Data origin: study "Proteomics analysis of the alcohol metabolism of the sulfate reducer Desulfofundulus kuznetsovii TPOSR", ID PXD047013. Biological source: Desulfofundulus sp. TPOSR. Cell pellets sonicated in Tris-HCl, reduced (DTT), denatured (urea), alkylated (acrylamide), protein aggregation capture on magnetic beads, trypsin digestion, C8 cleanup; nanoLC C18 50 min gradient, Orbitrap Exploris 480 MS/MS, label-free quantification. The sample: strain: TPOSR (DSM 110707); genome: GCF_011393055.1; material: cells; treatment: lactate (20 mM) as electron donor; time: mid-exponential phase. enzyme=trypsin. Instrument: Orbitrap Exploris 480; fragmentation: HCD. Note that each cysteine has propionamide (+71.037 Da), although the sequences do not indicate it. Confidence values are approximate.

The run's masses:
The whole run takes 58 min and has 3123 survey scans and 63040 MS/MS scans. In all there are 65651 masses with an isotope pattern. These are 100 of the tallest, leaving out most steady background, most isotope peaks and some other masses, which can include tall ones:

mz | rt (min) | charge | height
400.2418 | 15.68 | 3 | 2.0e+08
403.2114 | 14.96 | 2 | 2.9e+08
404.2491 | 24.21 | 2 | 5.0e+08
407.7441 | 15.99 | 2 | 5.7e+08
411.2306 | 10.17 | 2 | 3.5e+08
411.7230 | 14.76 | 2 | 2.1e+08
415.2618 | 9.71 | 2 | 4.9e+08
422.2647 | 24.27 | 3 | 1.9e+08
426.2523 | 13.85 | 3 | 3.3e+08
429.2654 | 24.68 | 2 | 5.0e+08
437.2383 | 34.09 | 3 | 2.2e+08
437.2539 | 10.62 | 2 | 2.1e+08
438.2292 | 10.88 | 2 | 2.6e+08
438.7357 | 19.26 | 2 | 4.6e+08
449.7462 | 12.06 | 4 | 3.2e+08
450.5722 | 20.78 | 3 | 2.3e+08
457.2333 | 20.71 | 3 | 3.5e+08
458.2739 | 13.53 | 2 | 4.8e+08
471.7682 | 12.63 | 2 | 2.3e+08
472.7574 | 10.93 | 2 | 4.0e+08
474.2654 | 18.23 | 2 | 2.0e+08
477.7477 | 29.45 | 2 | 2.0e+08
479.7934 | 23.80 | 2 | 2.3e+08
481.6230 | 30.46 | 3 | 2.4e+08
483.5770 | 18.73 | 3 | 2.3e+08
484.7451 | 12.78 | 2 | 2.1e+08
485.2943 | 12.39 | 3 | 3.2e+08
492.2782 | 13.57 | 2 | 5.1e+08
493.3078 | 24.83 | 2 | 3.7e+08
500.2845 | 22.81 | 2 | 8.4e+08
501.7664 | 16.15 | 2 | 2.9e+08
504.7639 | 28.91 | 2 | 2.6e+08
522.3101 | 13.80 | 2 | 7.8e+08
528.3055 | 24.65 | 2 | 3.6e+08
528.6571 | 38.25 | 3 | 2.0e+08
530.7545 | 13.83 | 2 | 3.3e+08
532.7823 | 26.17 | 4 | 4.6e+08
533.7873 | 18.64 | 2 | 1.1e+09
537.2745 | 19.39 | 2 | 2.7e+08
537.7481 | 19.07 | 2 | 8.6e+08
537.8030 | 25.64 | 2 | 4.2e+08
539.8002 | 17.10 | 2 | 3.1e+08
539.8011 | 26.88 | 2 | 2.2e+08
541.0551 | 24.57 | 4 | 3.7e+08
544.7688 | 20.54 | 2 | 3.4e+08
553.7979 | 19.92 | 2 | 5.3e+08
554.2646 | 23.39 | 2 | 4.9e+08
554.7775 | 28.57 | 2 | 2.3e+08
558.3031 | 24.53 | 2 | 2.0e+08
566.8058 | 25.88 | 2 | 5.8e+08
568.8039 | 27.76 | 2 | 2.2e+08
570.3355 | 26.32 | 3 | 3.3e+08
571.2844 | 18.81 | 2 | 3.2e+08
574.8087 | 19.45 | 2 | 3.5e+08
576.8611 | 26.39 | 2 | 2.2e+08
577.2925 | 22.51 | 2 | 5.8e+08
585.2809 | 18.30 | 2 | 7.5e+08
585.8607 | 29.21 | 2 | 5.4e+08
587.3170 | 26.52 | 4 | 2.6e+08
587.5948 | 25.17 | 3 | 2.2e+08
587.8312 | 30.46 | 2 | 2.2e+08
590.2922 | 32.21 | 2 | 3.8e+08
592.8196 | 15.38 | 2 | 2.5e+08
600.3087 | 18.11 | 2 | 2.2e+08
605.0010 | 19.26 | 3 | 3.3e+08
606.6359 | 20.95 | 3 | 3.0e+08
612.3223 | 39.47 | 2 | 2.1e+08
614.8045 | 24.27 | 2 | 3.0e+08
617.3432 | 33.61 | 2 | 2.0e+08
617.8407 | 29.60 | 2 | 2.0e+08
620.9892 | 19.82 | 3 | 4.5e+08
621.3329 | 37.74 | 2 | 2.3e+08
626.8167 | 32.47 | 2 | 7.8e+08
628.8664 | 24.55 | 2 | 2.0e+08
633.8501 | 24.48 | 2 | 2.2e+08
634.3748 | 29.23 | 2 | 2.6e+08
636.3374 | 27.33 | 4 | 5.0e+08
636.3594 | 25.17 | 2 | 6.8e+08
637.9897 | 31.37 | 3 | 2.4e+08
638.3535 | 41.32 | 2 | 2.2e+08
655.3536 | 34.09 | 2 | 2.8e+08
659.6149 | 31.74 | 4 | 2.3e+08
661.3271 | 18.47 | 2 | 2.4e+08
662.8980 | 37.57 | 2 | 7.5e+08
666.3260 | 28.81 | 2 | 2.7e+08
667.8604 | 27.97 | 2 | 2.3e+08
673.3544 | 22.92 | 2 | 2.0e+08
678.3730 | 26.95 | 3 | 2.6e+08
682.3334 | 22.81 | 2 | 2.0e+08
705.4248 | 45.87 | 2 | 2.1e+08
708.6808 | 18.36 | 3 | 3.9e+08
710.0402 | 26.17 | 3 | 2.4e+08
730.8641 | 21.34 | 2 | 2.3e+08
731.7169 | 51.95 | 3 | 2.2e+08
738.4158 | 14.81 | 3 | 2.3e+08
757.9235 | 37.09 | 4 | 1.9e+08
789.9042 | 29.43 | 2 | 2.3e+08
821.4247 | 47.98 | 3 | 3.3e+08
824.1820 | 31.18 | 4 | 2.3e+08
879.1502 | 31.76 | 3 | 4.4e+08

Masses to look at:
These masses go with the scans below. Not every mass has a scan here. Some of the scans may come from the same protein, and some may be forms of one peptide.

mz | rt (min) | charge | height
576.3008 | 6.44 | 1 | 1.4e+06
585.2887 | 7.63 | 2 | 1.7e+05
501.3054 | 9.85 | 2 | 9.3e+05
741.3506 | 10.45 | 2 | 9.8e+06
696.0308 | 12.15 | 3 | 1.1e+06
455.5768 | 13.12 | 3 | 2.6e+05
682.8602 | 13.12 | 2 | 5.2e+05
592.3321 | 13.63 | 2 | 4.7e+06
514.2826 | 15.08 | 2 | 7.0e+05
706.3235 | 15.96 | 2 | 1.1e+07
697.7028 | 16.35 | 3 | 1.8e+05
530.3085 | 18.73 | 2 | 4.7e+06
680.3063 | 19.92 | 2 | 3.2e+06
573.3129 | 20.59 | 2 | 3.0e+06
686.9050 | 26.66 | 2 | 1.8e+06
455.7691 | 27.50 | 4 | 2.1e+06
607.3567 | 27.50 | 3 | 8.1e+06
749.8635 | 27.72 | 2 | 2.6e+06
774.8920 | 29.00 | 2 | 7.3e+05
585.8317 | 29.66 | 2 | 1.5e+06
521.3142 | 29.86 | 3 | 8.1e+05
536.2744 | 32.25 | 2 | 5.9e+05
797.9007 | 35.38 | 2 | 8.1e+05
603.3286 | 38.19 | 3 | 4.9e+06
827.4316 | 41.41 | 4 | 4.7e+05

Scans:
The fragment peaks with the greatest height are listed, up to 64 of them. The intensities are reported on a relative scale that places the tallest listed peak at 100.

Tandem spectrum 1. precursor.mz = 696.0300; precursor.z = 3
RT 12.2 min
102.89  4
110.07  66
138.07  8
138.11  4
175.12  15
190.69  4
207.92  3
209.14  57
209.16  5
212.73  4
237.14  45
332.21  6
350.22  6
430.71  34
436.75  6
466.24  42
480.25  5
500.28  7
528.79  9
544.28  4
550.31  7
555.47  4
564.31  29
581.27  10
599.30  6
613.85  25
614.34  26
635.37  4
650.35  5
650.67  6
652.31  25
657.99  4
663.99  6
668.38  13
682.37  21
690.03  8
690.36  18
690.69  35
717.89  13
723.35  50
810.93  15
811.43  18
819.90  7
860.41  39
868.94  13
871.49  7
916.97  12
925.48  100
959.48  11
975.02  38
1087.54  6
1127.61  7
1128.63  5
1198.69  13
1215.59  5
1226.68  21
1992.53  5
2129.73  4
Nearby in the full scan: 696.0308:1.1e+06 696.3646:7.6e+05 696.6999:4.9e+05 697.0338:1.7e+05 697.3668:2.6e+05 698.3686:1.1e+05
Candidates:
#1 HVLVRHEQGAVHAADGYAR, 99%
Source protein: Acetolactate synthase (SAMN02745219_01101, A0A1M6E5D1, Desulfofundulus thermosubterraneus)
Peaks accounted for: y17^2 = 925.48, Imm-H = 110.07, a2 = 209.14, y7 = 723.35, b2 = 237.14, y4 = 466.24, y8 = 860.41, y18^2 = 975.02, p-17^3 M+1 = 690.69, y8^2 = 430.71, b10^2 = 564.31, y6 = 652.31, b11^2 = 613.85, b12^2 = 682.37, b11 = 1226.68, b15^2 M+1 = 811.43, p-17^3 = 690.36, y1 = 175.12, b15^2 = 810.93, a11 = 1198.69, y16^2 = 868.94, b13^2 = 717.89, y17-17^2 = 916.97, y9 = 959.48, y5 = 581.27, b9^2 = 528.79, p-18^3 = 690.03, b10 = 1127.61, b7 = 871.49, b8^2 = 500.28, b3 = 350.22, b3-18 = 332.21, y11 = 1087.54, y12-18^2 = 599.30, y9^2 = 480.25, y12 = 1215.59, y11^2 = 544.28

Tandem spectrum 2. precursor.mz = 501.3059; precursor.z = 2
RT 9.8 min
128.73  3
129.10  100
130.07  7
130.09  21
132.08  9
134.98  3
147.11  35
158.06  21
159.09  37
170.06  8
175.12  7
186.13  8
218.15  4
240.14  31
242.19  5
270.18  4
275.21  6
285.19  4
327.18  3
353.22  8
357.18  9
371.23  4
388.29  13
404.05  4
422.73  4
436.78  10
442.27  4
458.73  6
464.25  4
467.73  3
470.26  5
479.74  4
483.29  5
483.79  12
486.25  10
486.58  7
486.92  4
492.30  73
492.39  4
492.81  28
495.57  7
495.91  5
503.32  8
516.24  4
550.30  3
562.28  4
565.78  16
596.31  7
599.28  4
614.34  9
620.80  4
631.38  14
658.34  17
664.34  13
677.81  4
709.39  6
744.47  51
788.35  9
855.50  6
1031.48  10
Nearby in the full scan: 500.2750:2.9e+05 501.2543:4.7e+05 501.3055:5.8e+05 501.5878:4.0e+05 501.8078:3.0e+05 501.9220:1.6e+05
Candidates:
#1 EKLQDLKK, 99%
Source protein: glutamate synthase (NADPH) (SAMN02745219_02639, A0A1M6JKX7, Desulfofundulus thermosubterraneus)
Peaks accounted for: y1-18 = 129.10, p-18^2 = 492.30, y6 = 744.47, y1 = 147.11, b2-18 = 240.14, y1-17 = 130.09, y5 = 631.38, y3 = 388.29, y7^2 = 436.78, internal-LQD = 357.18, y4 = 503.32, b3-18 = 353.22, b5-18 = 596.31, b6-18 = 709.39, y2 = 275.21, b7 = 855.50, internal-LQDL = 470.26, internal-KL = 242.19, b3 = 371.23

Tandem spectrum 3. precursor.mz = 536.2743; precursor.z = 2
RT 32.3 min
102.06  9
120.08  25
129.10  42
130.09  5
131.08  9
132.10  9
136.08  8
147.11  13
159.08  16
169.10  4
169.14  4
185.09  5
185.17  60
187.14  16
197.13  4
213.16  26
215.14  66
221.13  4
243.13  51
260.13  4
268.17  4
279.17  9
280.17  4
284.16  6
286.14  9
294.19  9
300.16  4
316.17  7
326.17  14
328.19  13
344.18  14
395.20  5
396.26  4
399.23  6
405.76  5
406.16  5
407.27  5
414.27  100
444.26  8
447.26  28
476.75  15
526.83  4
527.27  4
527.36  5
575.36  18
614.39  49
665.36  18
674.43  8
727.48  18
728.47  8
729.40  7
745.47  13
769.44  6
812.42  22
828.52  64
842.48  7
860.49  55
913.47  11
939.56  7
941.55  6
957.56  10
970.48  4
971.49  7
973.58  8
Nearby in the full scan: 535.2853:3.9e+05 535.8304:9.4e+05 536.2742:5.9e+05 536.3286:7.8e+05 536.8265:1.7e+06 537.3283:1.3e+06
Candidates:
#1 TGTFEEIFK, 99%
Source protein: Tungstate transport system ATP-binding protein (SAMN02745219_01145, A0A1M6E8F4, Desulfofundulus thermosubterraneus)
Peaks accounted for: y1-18 = 129.10, Imm-F = 120.08, y6 = 812.42, y5 = 665.36, b2 = 159.08, y8-18^2 = 476.75, y1 = 147.11, y7 = 913.47, y2 = 294.19, Imm-E = 102.06, a2 = 131.08, y1-17 = 130.09, y3 = 407.27, b3 = 260.13, p-18^2 = 527.27, y8 = 970.48

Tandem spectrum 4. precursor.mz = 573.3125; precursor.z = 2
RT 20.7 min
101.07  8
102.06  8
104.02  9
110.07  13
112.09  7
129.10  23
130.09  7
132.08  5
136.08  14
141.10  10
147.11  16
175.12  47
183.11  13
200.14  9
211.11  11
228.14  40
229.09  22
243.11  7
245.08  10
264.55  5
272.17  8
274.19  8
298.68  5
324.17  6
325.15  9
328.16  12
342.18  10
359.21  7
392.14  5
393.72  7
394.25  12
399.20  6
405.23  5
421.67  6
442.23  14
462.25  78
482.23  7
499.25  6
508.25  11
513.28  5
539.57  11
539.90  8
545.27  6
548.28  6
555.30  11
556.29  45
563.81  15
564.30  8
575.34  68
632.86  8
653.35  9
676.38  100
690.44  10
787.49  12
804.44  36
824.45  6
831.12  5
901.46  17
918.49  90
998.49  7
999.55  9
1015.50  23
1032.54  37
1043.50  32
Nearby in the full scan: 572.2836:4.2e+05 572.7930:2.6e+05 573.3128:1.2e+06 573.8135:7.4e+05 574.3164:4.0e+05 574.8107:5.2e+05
Candidates:
#1 INNQTLGMVR, 99%
Source protein: Acetolactate synthase (SAMN02745219_01101, A0A1M6E5D1, Desulfofundulus thermosubterraneus)
Peaks accounted for: y6 = 676.38, y8 = 918.49, y4 = 462.25, y5 = 575.34, y1 = 175.12, b2 = 228.14, y9 = 1032.54, y7 = 804.44, y9-17 = 1015.50, internal-NN = 229.09, y8-17 = 901.46, b2-17 = 211.11, y9-17^2 = 508.25, b3 = 342.18, a2 = 200.14, b3-17 = 325.15, y2 = 274.19, Imm-Q = 101.07, internal-NQ = 243.11, y7-18^2 = 393.72, Imm-R-17 = 112.09, y3 = 405.23

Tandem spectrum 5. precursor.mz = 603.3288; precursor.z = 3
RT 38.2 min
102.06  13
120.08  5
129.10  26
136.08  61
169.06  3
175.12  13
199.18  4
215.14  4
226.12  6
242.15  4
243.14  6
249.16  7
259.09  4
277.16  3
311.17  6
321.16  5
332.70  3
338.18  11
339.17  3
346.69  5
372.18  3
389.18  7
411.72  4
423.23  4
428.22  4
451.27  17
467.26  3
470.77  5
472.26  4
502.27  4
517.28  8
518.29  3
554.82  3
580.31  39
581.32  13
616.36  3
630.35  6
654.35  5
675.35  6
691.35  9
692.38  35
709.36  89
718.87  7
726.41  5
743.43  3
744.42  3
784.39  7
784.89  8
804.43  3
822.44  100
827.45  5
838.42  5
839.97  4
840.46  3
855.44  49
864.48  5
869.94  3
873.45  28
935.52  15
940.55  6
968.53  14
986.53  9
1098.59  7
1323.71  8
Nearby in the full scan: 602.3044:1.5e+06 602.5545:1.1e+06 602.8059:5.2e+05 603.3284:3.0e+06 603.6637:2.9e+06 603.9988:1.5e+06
Candidates:
#1 EGGLKPQYIIEELYR, 99%
Source protein: Acetolactate synthase (SAMN02745219_01101, A0A1M6E5D1, Desulfofundulus thermosubterraneus)
Peaks accounted for: y6 = 822.44, y5 = 709.36, Imm-Y = 136.08, b8-18 = 855.44, y4 = 580.31, b7-18 = 692.38, b8 = 873.45, y3 = 451.27, y7 = 935.52, b9-18 = 968.53, a1 = 102.06, y1 = 175.12, y2 = 338.18, b9 = 986.53, y5-18 = 691.35, internal-KPQY = 517.28, y10 = 1323.71, internal-YI-28 = 249.16, internal-PQY = 389.18, y8 = 1098.59, internal-PQ = 226.12, b5^2 = 243.14, y2-17 = 321.16, y11^2 = 726.41, b7-18^2 = 346.69, b8-18^2 = 428.22, y14^2 = 839.97, internal-PQYI = 502.27, internal-EE = 259.09, y6^2 = 411.72, internal-YI = 277.16, b2-18 = 169.06, y6-18 = 804.43, b5-18 = 467.26, internal-IEE = 372.18

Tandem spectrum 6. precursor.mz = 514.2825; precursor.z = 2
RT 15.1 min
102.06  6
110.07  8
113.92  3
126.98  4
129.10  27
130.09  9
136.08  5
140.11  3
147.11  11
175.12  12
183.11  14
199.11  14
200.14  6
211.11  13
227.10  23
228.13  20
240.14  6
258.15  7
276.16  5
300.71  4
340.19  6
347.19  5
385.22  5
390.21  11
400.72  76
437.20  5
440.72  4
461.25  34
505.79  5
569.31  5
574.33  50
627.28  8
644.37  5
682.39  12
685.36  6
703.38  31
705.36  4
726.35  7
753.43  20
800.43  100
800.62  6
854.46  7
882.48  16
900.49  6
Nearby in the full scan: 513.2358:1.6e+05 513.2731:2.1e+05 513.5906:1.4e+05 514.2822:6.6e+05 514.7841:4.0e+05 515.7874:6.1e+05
Candidates:
#1 LNPEIASQR, 99%
Source protein: glutamate synthase (NADPH) (SAMN02745219_02639, A0A1M6JKX7, Desulfofundulus thermosubterraneus)
Peaks accounted for: y7 = 800.43, y7^2 = 400.72, y5 = 574.33, y4 = 461.25, y6 = 703.38, internal-PE = 227.10, b2 = 228.13, internal-PE-28 = 199.11, b2-17 = 211.11, y1 = 175.12, y3 = 390.21, internal-PEI = 340.19, y6-18 = 685.36, a2 = 200.14, Imm-E = 102.06, b4-17 = 437.20

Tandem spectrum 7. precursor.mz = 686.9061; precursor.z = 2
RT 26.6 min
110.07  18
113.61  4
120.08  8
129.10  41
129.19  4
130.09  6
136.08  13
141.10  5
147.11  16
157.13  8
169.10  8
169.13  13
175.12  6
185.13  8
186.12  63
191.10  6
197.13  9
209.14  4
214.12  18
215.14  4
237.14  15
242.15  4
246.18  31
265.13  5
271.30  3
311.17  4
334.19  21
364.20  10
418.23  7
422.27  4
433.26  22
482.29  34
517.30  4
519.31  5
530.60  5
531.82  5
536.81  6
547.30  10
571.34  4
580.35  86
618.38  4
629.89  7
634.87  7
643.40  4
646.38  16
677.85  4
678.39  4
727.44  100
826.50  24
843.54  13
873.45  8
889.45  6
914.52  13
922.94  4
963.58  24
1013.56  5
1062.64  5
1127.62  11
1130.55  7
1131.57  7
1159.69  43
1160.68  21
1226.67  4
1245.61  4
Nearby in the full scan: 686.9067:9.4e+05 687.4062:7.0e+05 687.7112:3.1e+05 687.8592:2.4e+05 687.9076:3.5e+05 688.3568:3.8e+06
Candidates:
#1 NVPVHVPIVGDVK, 99%
Source protein: Acetolactate synthase (SAMN02745219_01101, A0A1M6E5D1, Desulfofundulus thermosubterraneus)
Peaks accounted for: y7 = 727.44, y11^2 = 580.35, a2 = 186.12, y11 = 1159.69, y1-18 = 129.10, y9^2 = 482.29, y2 = 246.18, y8 = 826.50, y9 = 963.58, internal-VPVH = 433.26, internal-PVH = 334.19, b2 = 214.12, Imm-H = 110.07, b6 = 646.38, y1 = 147.11, internal-VH = 237.14, internal-VP-28 = 169.13, b11 = 1127.62, b5 = 547.30, internal-VP = 197.13, y4 = 418.23, y12^2 = 629.89, y1-17 = 130.09, y10^2 = 531.82, y10 = 1062.64, a5 = 519.31, internal-VH-28 = 209.14, b3 = 311.17, y5 = 517.30, p-17^2 = 678.39, internal-PVHVPI = 643.40, b12 = 1226.67, y11-18^2 = 571.34, a6 = 618.38

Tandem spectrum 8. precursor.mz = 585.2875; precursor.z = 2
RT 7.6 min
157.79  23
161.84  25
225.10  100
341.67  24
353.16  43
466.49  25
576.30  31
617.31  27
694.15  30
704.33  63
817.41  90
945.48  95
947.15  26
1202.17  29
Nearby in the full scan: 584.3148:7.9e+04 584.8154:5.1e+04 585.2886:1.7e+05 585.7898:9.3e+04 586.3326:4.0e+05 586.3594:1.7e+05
Candidates:
#1 SHQLSGGEAQR, 90%
Source protein: Tungstate transport system ATP-binding protein (SAMN02745219_01145, A0A1M6E8F4, Desulfofundulus thermosubterraneus)
Peaks accounted for: b2 = 225.10, y9 = 945.48, y8 = 817.41, y7 = 704.33, b3 = 353.16, y6 = 617.31

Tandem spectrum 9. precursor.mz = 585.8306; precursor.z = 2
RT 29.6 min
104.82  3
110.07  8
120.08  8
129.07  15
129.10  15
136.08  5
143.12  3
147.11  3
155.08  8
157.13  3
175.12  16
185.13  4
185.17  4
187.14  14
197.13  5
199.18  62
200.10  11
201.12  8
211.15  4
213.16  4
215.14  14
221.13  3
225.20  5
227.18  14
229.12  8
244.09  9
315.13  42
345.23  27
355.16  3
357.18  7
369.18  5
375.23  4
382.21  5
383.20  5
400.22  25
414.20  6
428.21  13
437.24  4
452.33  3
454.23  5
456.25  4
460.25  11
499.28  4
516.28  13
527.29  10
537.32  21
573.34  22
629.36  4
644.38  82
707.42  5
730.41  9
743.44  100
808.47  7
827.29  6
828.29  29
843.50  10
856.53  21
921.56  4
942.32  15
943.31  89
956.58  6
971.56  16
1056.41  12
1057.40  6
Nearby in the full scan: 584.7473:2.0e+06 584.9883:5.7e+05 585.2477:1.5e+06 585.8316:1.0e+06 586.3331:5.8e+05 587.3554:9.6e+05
Candidates:
#1 AGADIVAIDGLR, 99%
Source protein: glutamate synthase (NADPH) (SAMN02745219_02639, A0A1M6JKX7, Desulfofundulus thermosubterraneus)
Peaks accounted for: y7 = 743.44, y6 = 644.38, b4 = 315.13, y3 = 345.23, a5 = 400.22, y5 = 573.34, y8 = 856.53, y1 = 175.12, y9 = 971.56, b2 = 129.07, b5 = 428.21, y4 = 460.25, b3 = 200.10, internal-GAD = 244.09, internal-DI = 229.12, internal-DI-28 = 201.12, internal-GADI = 357.18, internal-AI = 185.13, internal-IV = 213.16, internal-IV-28 = 185.17, internal-AI-28 = 157.13

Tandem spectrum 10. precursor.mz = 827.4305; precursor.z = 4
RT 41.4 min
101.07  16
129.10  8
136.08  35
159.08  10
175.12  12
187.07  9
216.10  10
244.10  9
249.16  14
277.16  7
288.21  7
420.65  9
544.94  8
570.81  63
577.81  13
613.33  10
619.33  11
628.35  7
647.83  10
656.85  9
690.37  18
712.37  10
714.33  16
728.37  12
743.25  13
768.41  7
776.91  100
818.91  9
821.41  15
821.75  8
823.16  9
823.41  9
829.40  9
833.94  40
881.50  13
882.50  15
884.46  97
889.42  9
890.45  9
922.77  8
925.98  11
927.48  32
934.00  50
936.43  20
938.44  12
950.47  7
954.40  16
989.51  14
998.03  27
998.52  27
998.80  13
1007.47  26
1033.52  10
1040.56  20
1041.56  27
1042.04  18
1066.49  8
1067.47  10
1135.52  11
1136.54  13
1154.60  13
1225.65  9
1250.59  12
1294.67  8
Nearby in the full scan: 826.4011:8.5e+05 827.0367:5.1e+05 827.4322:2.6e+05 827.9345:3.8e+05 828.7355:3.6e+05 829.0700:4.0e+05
Candidates:
#1 IYWDHLVLNASQVTNPSIDPLREPMELR, 90%
Source protein: glutamate synthase (NADPH) (SAMN02745219_02639, A0A1M6JKX7, Desulfofundulus thermosubterraneus)
Peaks accounted for: y13^2 = 776.91, y15^2 = 884.46, y9^2 = 570.81, y16^2 = 934.00, y14^2 = 833.94, Imm-Y = 136.08, b7 = 927.48, y17^2 = 998.03, y18^2 = 1041.56, b8 = 1040.56, Imm-Q = 101.07, a2 = 249.16, y17-17^2 = 989.51, b9^2 = 577.81, b9 = 1154.60, y1 = 175.12, y10-18^2 = 619.33, internal-SQ = 216.10, b10^2 = 613.33, b12-17^2 = 712.37, b11-18^2 = 647.83, internal-AS = 159.08, b10 = 1225.65, b11^2 = 656.85, p-17^4 = 823.16, p-17^4 M+1 = 823.41, b11-18 = 1294.67, b2 = 277.16, y2 = 288.21, y13-17^2 = 768.41

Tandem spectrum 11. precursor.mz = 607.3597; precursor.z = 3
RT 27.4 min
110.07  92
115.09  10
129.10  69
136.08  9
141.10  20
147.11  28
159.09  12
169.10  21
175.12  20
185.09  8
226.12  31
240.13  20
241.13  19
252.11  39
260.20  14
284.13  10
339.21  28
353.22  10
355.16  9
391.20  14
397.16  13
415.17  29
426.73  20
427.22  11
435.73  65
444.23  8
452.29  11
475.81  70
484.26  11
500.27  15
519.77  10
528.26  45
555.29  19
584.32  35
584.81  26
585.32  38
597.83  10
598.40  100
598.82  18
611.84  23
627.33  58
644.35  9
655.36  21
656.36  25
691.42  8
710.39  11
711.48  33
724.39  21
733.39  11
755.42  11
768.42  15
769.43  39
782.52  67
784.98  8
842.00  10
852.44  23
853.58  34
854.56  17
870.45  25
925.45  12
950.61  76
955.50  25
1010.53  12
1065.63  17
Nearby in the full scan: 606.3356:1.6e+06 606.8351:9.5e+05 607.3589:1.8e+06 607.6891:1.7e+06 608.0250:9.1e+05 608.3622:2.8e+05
Candidates:
#1 HNYLVKDPAALPQIIK, 90%
Source protein: Acetolactate synthase (SAMN02745219_01101, A0A1M6E5D1, Desulfofundulus thermosubterraneus)
Peaks accounted for: y5 = 598.40, Imm-H = 110.07, y9 = 950.61, y9^2 = 475.81, y1-18 = 129.10, y7 = 782.52, b7^2 = 435.73, b5 = 627.33, b4 = 528.26, b2 = 252.11, y6 = 711.48, internal-PQ = 226.12, b3 = 415.17, internal-LPQ = 339.21, y1 = 147.11, b7 = 870.45, b11^2 = 611.84, b7-18 = 852.44, internal-PA = 169.10, b13^2 = 724.39, b7-18^2 = 426.73, internal-PAA = 240.13, internal-PA-28 = 141.10, b10^2 = 555.29, y10 = 1065.63, a4 = 500.27, y2 = 260.20, internal-NYL = 391.20, b3-18 = 397.16, internal-LPQI = 452.29, b8^2 = 484.26, b6 = 755.42, b9^2 = 519.77, y15^2 = 842.00, internal-PAAL = 353.22, internal-DPA = 284.13, internal-DPAA = 355.16, Imm-Y = 136.08, y14^2 = 784.98

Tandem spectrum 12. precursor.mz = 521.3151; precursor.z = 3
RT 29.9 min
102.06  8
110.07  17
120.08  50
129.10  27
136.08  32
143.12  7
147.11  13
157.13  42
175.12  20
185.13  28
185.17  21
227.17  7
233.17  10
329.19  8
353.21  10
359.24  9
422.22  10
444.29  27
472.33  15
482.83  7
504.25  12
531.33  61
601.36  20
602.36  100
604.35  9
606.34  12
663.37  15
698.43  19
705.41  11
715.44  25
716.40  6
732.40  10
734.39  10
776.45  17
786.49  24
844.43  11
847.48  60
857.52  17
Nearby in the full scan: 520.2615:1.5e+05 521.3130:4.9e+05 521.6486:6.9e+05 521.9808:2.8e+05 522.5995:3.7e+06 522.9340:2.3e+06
Candidates:
#1 IAAVHNVAAIASGIVR, 99%
Source protein: glutamate synthase (NADPH) (SAMN02745219_02639, A0A1M6JKX7, Desulfofundulus thermosubterraneus)
Peaks accounted for: y6 = 602.36, y5 = 531.33, b9 = 847.48, a2 = 157.13, b2 = 185.13, y4 = 444.29, y7 = 715.44, y8 = 786.49, y1 = 175.12, y7-17 = 698.43, y9 = 857.52, Imm-H = 110.07, b8 = 776.45, b6 = 606.34, b7 = 705.41, b7^2 = 353.21, y12^2 = 604.35, internal-IASG = 329.19, y15-17^2 = 716.40

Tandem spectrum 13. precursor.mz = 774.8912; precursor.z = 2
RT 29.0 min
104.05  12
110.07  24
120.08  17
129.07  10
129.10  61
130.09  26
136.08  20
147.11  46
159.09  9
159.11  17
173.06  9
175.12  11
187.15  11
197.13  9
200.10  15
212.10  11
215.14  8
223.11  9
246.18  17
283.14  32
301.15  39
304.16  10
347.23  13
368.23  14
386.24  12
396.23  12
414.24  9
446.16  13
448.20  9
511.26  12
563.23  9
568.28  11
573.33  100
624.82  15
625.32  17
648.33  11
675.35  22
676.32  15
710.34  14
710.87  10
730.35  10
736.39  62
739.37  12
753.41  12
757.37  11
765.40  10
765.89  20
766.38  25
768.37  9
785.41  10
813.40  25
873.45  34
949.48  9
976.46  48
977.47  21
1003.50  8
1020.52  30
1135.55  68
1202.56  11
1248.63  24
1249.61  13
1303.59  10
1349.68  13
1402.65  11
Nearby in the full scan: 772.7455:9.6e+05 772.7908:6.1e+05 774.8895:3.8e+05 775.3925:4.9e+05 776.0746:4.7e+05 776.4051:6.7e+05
Candidates:
#1 AGATIDFHYPETVK, 99%
Source protein: Acetolactate synthase (SAMN02745219_01101, A0A1M6E5D1, Desulfofundulus thermosubterraneus)
Peaks accounted for: y5 = 573.33, y9 = 1135.55, y6 = 736.39, y1-18 = 129.10, b9 = 976.46, y1 = 147.11, b4 = 301.15, y7 = 873.45, b4-18 = 283.14, y8 = 1020.52, y1-17 = 130.09, b8 = 813.40, p-17^2 = 766.38, y10 = 1248.63, Imm-H = 110.07, y11^2 = 675.35, p-18^2 = 765.89, Imm-Y = 136.08, Imm-F = 120.08, y2 = 246.18, y10^2 M+1 = 625.32, b3 = 200.10, y10^2 = 624.82, y3 = 347.23, y11 = 1349.68, y13^2 = 739.37, b6-18 = 511.26, b5-18 = 396.23, a5 = 386.24, y9^2 = 568.28, b11 = 1202.56, internal-TI-28 = 187.15, b12 = 1303.59, b2 = 129.07, y12^2 = 710.87, internal-TI-18 = 197.13, internal-DFHY = 563.23, internal-FHY = 448.20, b5 = 414.24, y8-17 = 1003.50, internal-TI = 215.14

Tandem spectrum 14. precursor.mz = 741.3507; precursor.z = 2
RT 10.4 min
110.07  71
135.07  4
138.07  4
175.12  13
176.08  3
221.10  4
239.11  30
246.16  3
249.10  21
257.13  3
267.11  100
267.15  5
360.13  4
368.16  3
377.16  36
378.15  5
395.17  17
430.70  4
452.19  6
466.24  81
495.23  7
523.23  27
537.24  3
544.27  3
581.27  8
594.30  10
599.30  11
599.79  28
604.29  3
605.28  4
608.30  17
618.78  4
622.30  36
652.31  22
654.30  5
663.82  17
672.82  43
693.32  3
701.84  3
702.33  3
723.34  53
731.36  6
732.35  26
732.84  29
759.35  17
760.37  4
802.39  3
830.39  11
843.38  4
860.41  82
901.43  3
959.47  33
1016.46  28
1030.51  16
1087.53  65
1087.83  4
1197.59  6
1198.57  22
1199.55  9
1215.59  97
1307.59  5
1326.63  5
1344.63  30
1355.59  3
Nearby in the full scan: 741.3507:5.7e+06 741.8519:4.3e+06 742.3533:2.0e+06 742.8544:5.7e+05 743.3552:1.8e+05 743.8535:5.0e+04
Compared with scan 1, the neutral mass is about 604.38 Da lighter. Shared peaks include that scan's y6, y7, y8, y8^2, y9, y11, y11^2 and y12. Moved by the same mass, divided by the ion's charge: scan 1's b7 to 267.11 (b2 here), b10 to 523.23 (b5 here), b11 to 622.30 (b6 here), y18^2 to 672.82 (y13^2 here).
Candidates:
#1 HEQGAVHAADGYAR, 99%
Source protein: Acetolactate synthase (SAMN02745219_01101, A0A1M6E5D1, Desulfofundulus thermosubterraneus)
Peaks accounted for: b2 = 267.11, y12 = 1215.59, y8 = 860.41, y4 = 466.24, Imm-H = 110.07, y11 = 1087.53, y7 = 723.34, y13^2 = 672.82, b3-18 = 377.16, b6 = 622.30, y9 = 959.47, y13 = 1344.63, a2 = 239.11, p-17^2 = 732.84, y12-17^2 = 599.79, b10 = 1016.46, b5 = 523.23, p-18^2 = 732.35, y6 = 652.31, y12-17 = 1198.57, b2-18 = 249.10, y13-18^2 = 663.82, b3 = 395.17, y12^2 = 608.30, b7 = 759.35, y10 = 1030.51, y1 = 175.12, b8 = 830.39, a6 = 594.30, y5 = 581.27, a5 = 495.23, a7 = 731.36, b4 = 452.19, y12-18 = 1197.59, y13-18 = 1326.63, b13 = 1307.59, y8^2 = 430.70, y8-17 = 843.38, b12^2 = 618.78, b6-17 = 605.28, b9 = 901.43, y2 = 246.16, y11^2 = 544.27, b11^2 = 537.24, internal-QGA = 257.13, b6-18 = 604.29

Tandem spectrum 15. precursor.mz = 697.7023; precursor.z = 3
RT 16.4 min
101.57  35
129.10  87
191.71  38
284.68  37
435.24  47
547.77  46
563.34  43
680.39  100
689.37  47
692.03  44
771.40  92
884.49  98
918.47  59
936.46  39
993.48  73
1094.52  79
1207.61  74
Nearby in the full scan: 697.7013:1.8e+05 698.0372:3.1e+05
Candidates:
#1 KQAETGGVILTGSGNDKPYR, 90%
Source protein: glutamate synthase (NADPH) (SAMN02745219_02639, A0A1M6JKX7, Desulfofundulus thermosubterraneus)
Peaks accounted for: b9 = 884.49, b8 = 771.40, y10 = 1094.52, y11 = 1207.61, y9 = 993.48, y3 = 435.24, y10^2 = 547.77, p-17^3 = 692.03, y4 = 563.34, y8 = 936.46

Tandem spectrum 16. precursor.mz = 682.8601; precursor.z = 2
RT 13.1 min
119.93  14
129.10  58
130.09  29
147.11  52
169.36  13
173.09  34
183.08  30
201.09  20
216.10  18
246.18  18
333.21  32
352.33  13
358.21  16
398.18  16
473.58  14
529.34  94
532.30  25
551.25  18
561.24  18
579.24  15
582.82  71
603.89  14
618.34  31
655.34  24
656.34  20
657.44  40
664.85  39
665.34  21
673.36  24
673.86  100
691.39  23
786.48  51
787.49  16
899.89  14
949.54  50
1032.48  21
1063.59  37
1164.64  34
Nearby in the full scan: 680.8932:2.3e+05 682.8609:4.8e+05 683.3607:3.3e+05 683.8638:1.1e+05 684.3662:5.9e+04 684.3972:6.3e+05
Candidates:
#1 EATNYEKPVSVK, 99%
Source protein: glutamate synthase (NADPH) (SAMN02745219_02639, A0A1M6JKX7, Desulfofundulus thermosubterraneus)
Peaks accounted for: p-18^2 = 673.86, y5 = 529.34, y10^2 = 582.82, y1-18 = 129.10, y1 = 147.11, y7 = 786.48, y8 = 949.54, y6 = 657.44, y9 = 1063.59, a2 = 173.09, y10 = 1164.64, y3 = 333.21, y11^2 = 618.34, b2-18 = 183.08, y1-17 = 130.09, y9^2 = 532.30, b2 = 201.09, internal-TN = 216.10, b5-18 = 561.24, y2 = 246.18, a5 = 551.25, b5 = 579.24

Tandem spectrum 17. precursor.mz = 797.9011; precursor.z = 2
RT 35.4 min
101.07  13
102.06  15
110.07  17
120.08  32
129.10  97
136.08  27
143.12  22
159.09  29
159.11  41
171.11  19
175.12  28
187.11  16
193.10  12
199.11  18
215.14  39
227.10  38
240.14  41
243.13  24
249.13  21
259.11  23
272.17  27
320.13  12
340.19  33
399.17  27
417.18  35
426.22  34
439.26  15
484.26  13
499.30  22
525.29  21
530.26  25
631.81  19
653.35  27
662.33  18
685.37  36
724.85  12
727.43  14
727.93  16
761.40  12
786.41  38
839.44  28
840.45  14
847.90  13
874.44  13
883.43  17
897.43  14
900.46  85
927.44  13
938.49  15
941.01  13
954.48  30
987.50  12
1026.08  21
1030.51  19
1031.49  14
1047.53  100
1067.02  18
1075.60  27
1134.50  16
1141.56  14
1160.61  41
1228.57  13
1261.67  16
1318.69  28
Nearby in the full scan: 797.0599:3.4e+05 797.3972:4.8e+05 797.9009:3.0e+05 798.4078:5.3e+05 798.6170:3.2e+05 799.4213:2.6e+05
Candidates:
#1 EFGTLFNTGEGGLPR, 99%
Source protein: glutamate synthase (NADPH) (SAMN02745219_02639, A0A1M6JKX7, Desulfofundulus thermosubterraneus)
Peaks accounted for: y10 = 1047.53, y9 = 900.46, y11 = 1160.61, y8 = 786.41, y7 = 685.37, b4-18 = 417.18, Imm-F = 120.08, y13 = 1318.69, y1 = 175.12, y2 = 272.17, b5-18 = 530.26, b2-18 = 259.11, y5 = 499.30, a2 = 249.13, y10-17 = 1030.51, y9-17 = 883.43, y12 = 1261.67, a1 = 102.06

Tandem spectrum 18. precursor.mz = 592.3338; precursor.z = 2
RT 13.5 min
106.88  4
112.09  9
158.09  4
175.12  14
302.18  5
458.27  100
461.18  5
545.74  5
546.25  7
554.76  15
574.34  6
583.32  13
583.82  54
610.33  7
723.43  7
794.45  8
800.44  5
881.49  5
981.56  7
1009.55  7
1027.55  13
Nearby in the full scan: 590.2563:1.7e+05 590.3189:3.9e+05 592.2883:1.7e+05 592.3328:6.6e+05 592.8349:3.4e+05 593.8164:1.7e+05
Relative to scan 6, the neutral mass is about 156.10 Da heavier. The peaks in common include scan 6's y1, y5 and y7.
Candidates:
#1 RLNPEIASQR, 99%
Source protein: glutamate synthase (NADPH) (SAMN02745219_02639, A0A1M6JKX7, Desulfofundulus thermosubterraneus)
Peaks accounted for: p-17^2 = 583.82, y1 = 175.12, p-18^2 = 583.32, y9 = 1027.55, Imm-R-17 = 112.09, b7 = 794.45, a9 = 981.56, b6 = 723.43, b5 = 610.33, b9 = 1009.55, y5 = 574.34, b8 = 881.49, y7 = 800.44, y1-17 = 158.09

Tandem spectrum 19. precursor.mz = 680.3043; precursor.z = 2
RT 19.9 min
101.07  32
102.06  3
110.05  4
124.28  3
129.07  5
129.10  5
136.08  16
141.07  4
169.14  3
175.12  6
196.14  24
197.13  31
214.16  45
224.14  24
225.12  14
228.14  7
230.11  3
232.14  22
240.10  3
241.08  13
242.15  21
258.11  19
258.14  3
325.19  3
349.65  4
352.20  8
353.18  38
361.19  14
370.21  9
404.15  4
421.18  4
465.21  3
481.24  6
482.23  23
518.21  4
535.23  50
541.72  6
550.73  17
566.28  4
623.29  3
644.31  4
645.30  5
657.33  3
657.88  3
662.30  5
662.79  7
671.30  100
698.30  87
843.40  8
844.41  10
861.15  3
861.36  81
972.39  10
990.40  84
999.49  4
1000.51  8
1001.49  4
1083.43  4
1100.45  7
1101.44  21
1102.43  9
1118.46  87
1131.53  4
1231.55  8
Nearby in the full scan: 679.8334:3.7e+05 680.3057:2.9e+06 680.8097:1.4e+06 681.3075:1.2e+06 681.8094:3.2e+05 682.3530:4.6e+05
Candidates:
#1 QLQEYYCEGR, 99%
Source protein: Acetolactate synthase (SAMN02745219_01101, A0A1M6E5D1, Desulfofundulus thermosubterraneus)
Peaks accounted for: p-18^2 = 671.30, y8 = 1118.46, y5 = 698.30, y7 = 990.40, y6 = 861.36, y4 = 535.23, a2 = 214.16, b3-17 = 353.18, a1 = 101.07, b2-18 = 224.14, b4-17 = 482.23, y2 = 232.14, b2 = 242.15, y8-17 = 1101.44, internal-QE = 258.11, y8-18^2 = 550.73, Imm-Y = 136.08, b2-17 = 225.12, y3 = 361.19, y7-18 = 972.39, b3 = 370.21, b3-18 = 352.20, y9 = 1231.55, y8-18 = 1100.45, y1 = 175.12, b4-18 = 481.24, b5-17 = 645.30, b5-18 = 644.31, y5^2 = 349.65, y4-17 = 518.21, Imm-E = 102.06, internal-QE-28 = 230.11, internal-QE-18 = 240.10

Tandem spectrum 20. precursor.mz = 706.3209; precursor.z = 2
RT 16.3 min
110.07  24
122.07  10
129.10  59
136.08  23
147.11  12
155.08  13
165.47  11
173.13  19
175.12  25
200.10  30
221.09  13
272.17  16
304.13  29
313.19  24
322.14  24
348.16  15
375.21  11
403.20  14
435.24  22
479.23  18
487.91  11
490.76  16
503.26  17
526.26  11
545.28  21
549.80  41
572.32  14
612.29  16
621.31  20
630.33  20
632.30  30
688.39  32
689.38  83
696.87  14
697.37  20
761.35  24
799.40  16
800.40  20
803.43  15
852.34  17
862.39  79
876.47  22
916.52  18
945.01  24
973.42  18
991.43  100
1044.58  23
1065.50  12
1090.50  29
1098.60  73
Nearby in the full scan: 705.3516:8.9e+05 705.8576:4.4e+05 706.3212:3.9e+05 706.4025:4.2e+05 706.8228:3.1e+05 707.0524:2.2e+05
Candidates:
#1 GYTVETEEEAQR, 99%
Source protein: Acetolactate synthase (SAMN02745219_01101, A0A1M6E5D1, Desulfofundulus thermosubterraneus)
Peaks accounted for: y8 = 991.43, y7 = 862.39, y5 = 632.30, y9 = 1090.50, b3-18 = 304.13, y1 = 175.12, b3 = 322.14, y6 = 761.35, Imm-Y = 136.08, y8-18 = 973.42, y4 = 503.26, b4-18 = 403.20, b2 = 221.09

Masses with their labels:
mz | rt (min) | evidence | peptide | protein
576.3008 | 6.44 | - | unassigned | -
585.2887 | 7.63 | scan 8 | SHQLSGGEAQR | Tungstate transport system ATP-binding protein (A0A1M6E8F4)
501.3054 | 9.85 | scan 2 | EKLQDLKK | glutamate synthase (NADPH) (A0A1M6JKX7)
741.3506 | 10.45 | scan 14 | HEQGAVHAADGYAR | Acetolactate synthase (A0A1M6E5D1)
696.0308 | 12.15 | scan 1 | HVLVRHEQGAVHAADGYAR | Acetolactate synthase (A0A1M6E5D1)
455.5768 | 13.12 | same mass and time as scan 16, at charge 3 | EATNYEKPVSVK | glutamate synthase (NADPH) (A0A1M6JKX7)
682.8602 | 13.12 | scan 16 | EATNYEKPVSVK | glutamate synthase (NADPH) (A0A1M6JKX7)
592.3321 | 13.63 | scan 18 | RLNPEIASQR | glutamate synthase (NADPH) (A0A1M6JKX7)
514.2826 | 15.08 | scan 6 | LNPEIASQR | glutamate synthase (NADPH) (A0A1M6JKX7)
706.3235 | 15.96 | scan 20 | GYTVETEEEAQR | Acetolactate synthase (A0A1M6E5D1)
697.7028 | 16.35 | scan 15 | KQAETGGVILTGSGNDKPYR | glutamate synthase (NADPH) (A0A1M6JKX7)
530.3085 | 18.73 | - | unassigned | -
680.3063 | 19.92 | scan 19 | QLQEYYCEGR | Acetolactate synthase (A0A1M6E5D1)
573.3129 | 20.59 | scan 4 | INNQTLGMVR | Acetolactate synthase (A0A1M6E5D1)
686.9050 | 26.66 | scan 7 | NVPVHVPIVGDVK | Acetolactate synthase (A0A1M6E5D1)
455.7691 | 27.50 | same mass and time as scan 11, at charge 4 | HNYLVKDPAALPQIIK | Acetolactate synthase (A0A1M6E5D1)
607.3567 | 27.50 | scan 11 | HNYLVKDPAALPQIIK | Acetolactate synthase (A0A1M6E5D1)
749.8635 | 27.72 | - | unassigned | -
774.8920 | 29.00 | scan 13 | AGATIDFHYPETVK | Acetolactate synthase (A0A1M6E5D1)
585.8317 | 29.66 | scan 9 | AGADIVAIDGLR | glutamate synthase (NADPH) (A0A1M6JKX7)
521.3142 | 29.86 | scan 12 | IAAVHNVAAIASGIVR | glutamate synthase (NADPH) (A0A1M6JKX7)
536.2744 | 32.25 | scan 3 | TGTFEEIFK | Tungstate transport system ATP-binding protein (A0A1M6E8F4)
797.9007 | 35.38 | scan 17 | EFGTLFNTGEGGLPR | glutamate synthase (NADPH) (A0A1M6JKX7)
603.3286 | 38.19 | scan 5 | EGGLKPQYIIEELYR | Acetolactate synthase (A0A1M6E5D1)
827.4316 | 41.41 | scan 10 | IYWDHLVLNASQVTNPSIDPLREPMELR | glutamate synthase (NADPH) (A0A1M6JKX7)

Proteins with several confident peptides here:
- Scans 1, 4, 5, 7, 11, 13, 14, 19 and 20: 9 peptides of Acetolactate synthase (SAMN02745219_01101, A0A1M6E5D1, Desulfofundulus thermosubterraneus). These scans cover residues 43-61, 126-141, 164-177, 309-321, 357-371, 461-480 and 503-514 of its 554 residues.
- Scans 2, 6, 9, 10, 12, 15, 16, 17 and 18: 9 peptides of glutamate synthase (NADPH) (SAMN02745219_02639, A0A1M6JKX7, Desulfofundulus thermosubterraneus). These scans cover residues 82-136, 195-209, 302-341 and 441-450 of its 504 residues.
- Scans 3 and 8: 2 peptides of Tungstate transport system ATP-binding protein (SAMN02745219_01145, A0A1M6E8F4, Desulfofundulus thermosubterraneus). These scans cover residues 134-144 and 218-226 of its 248 residues.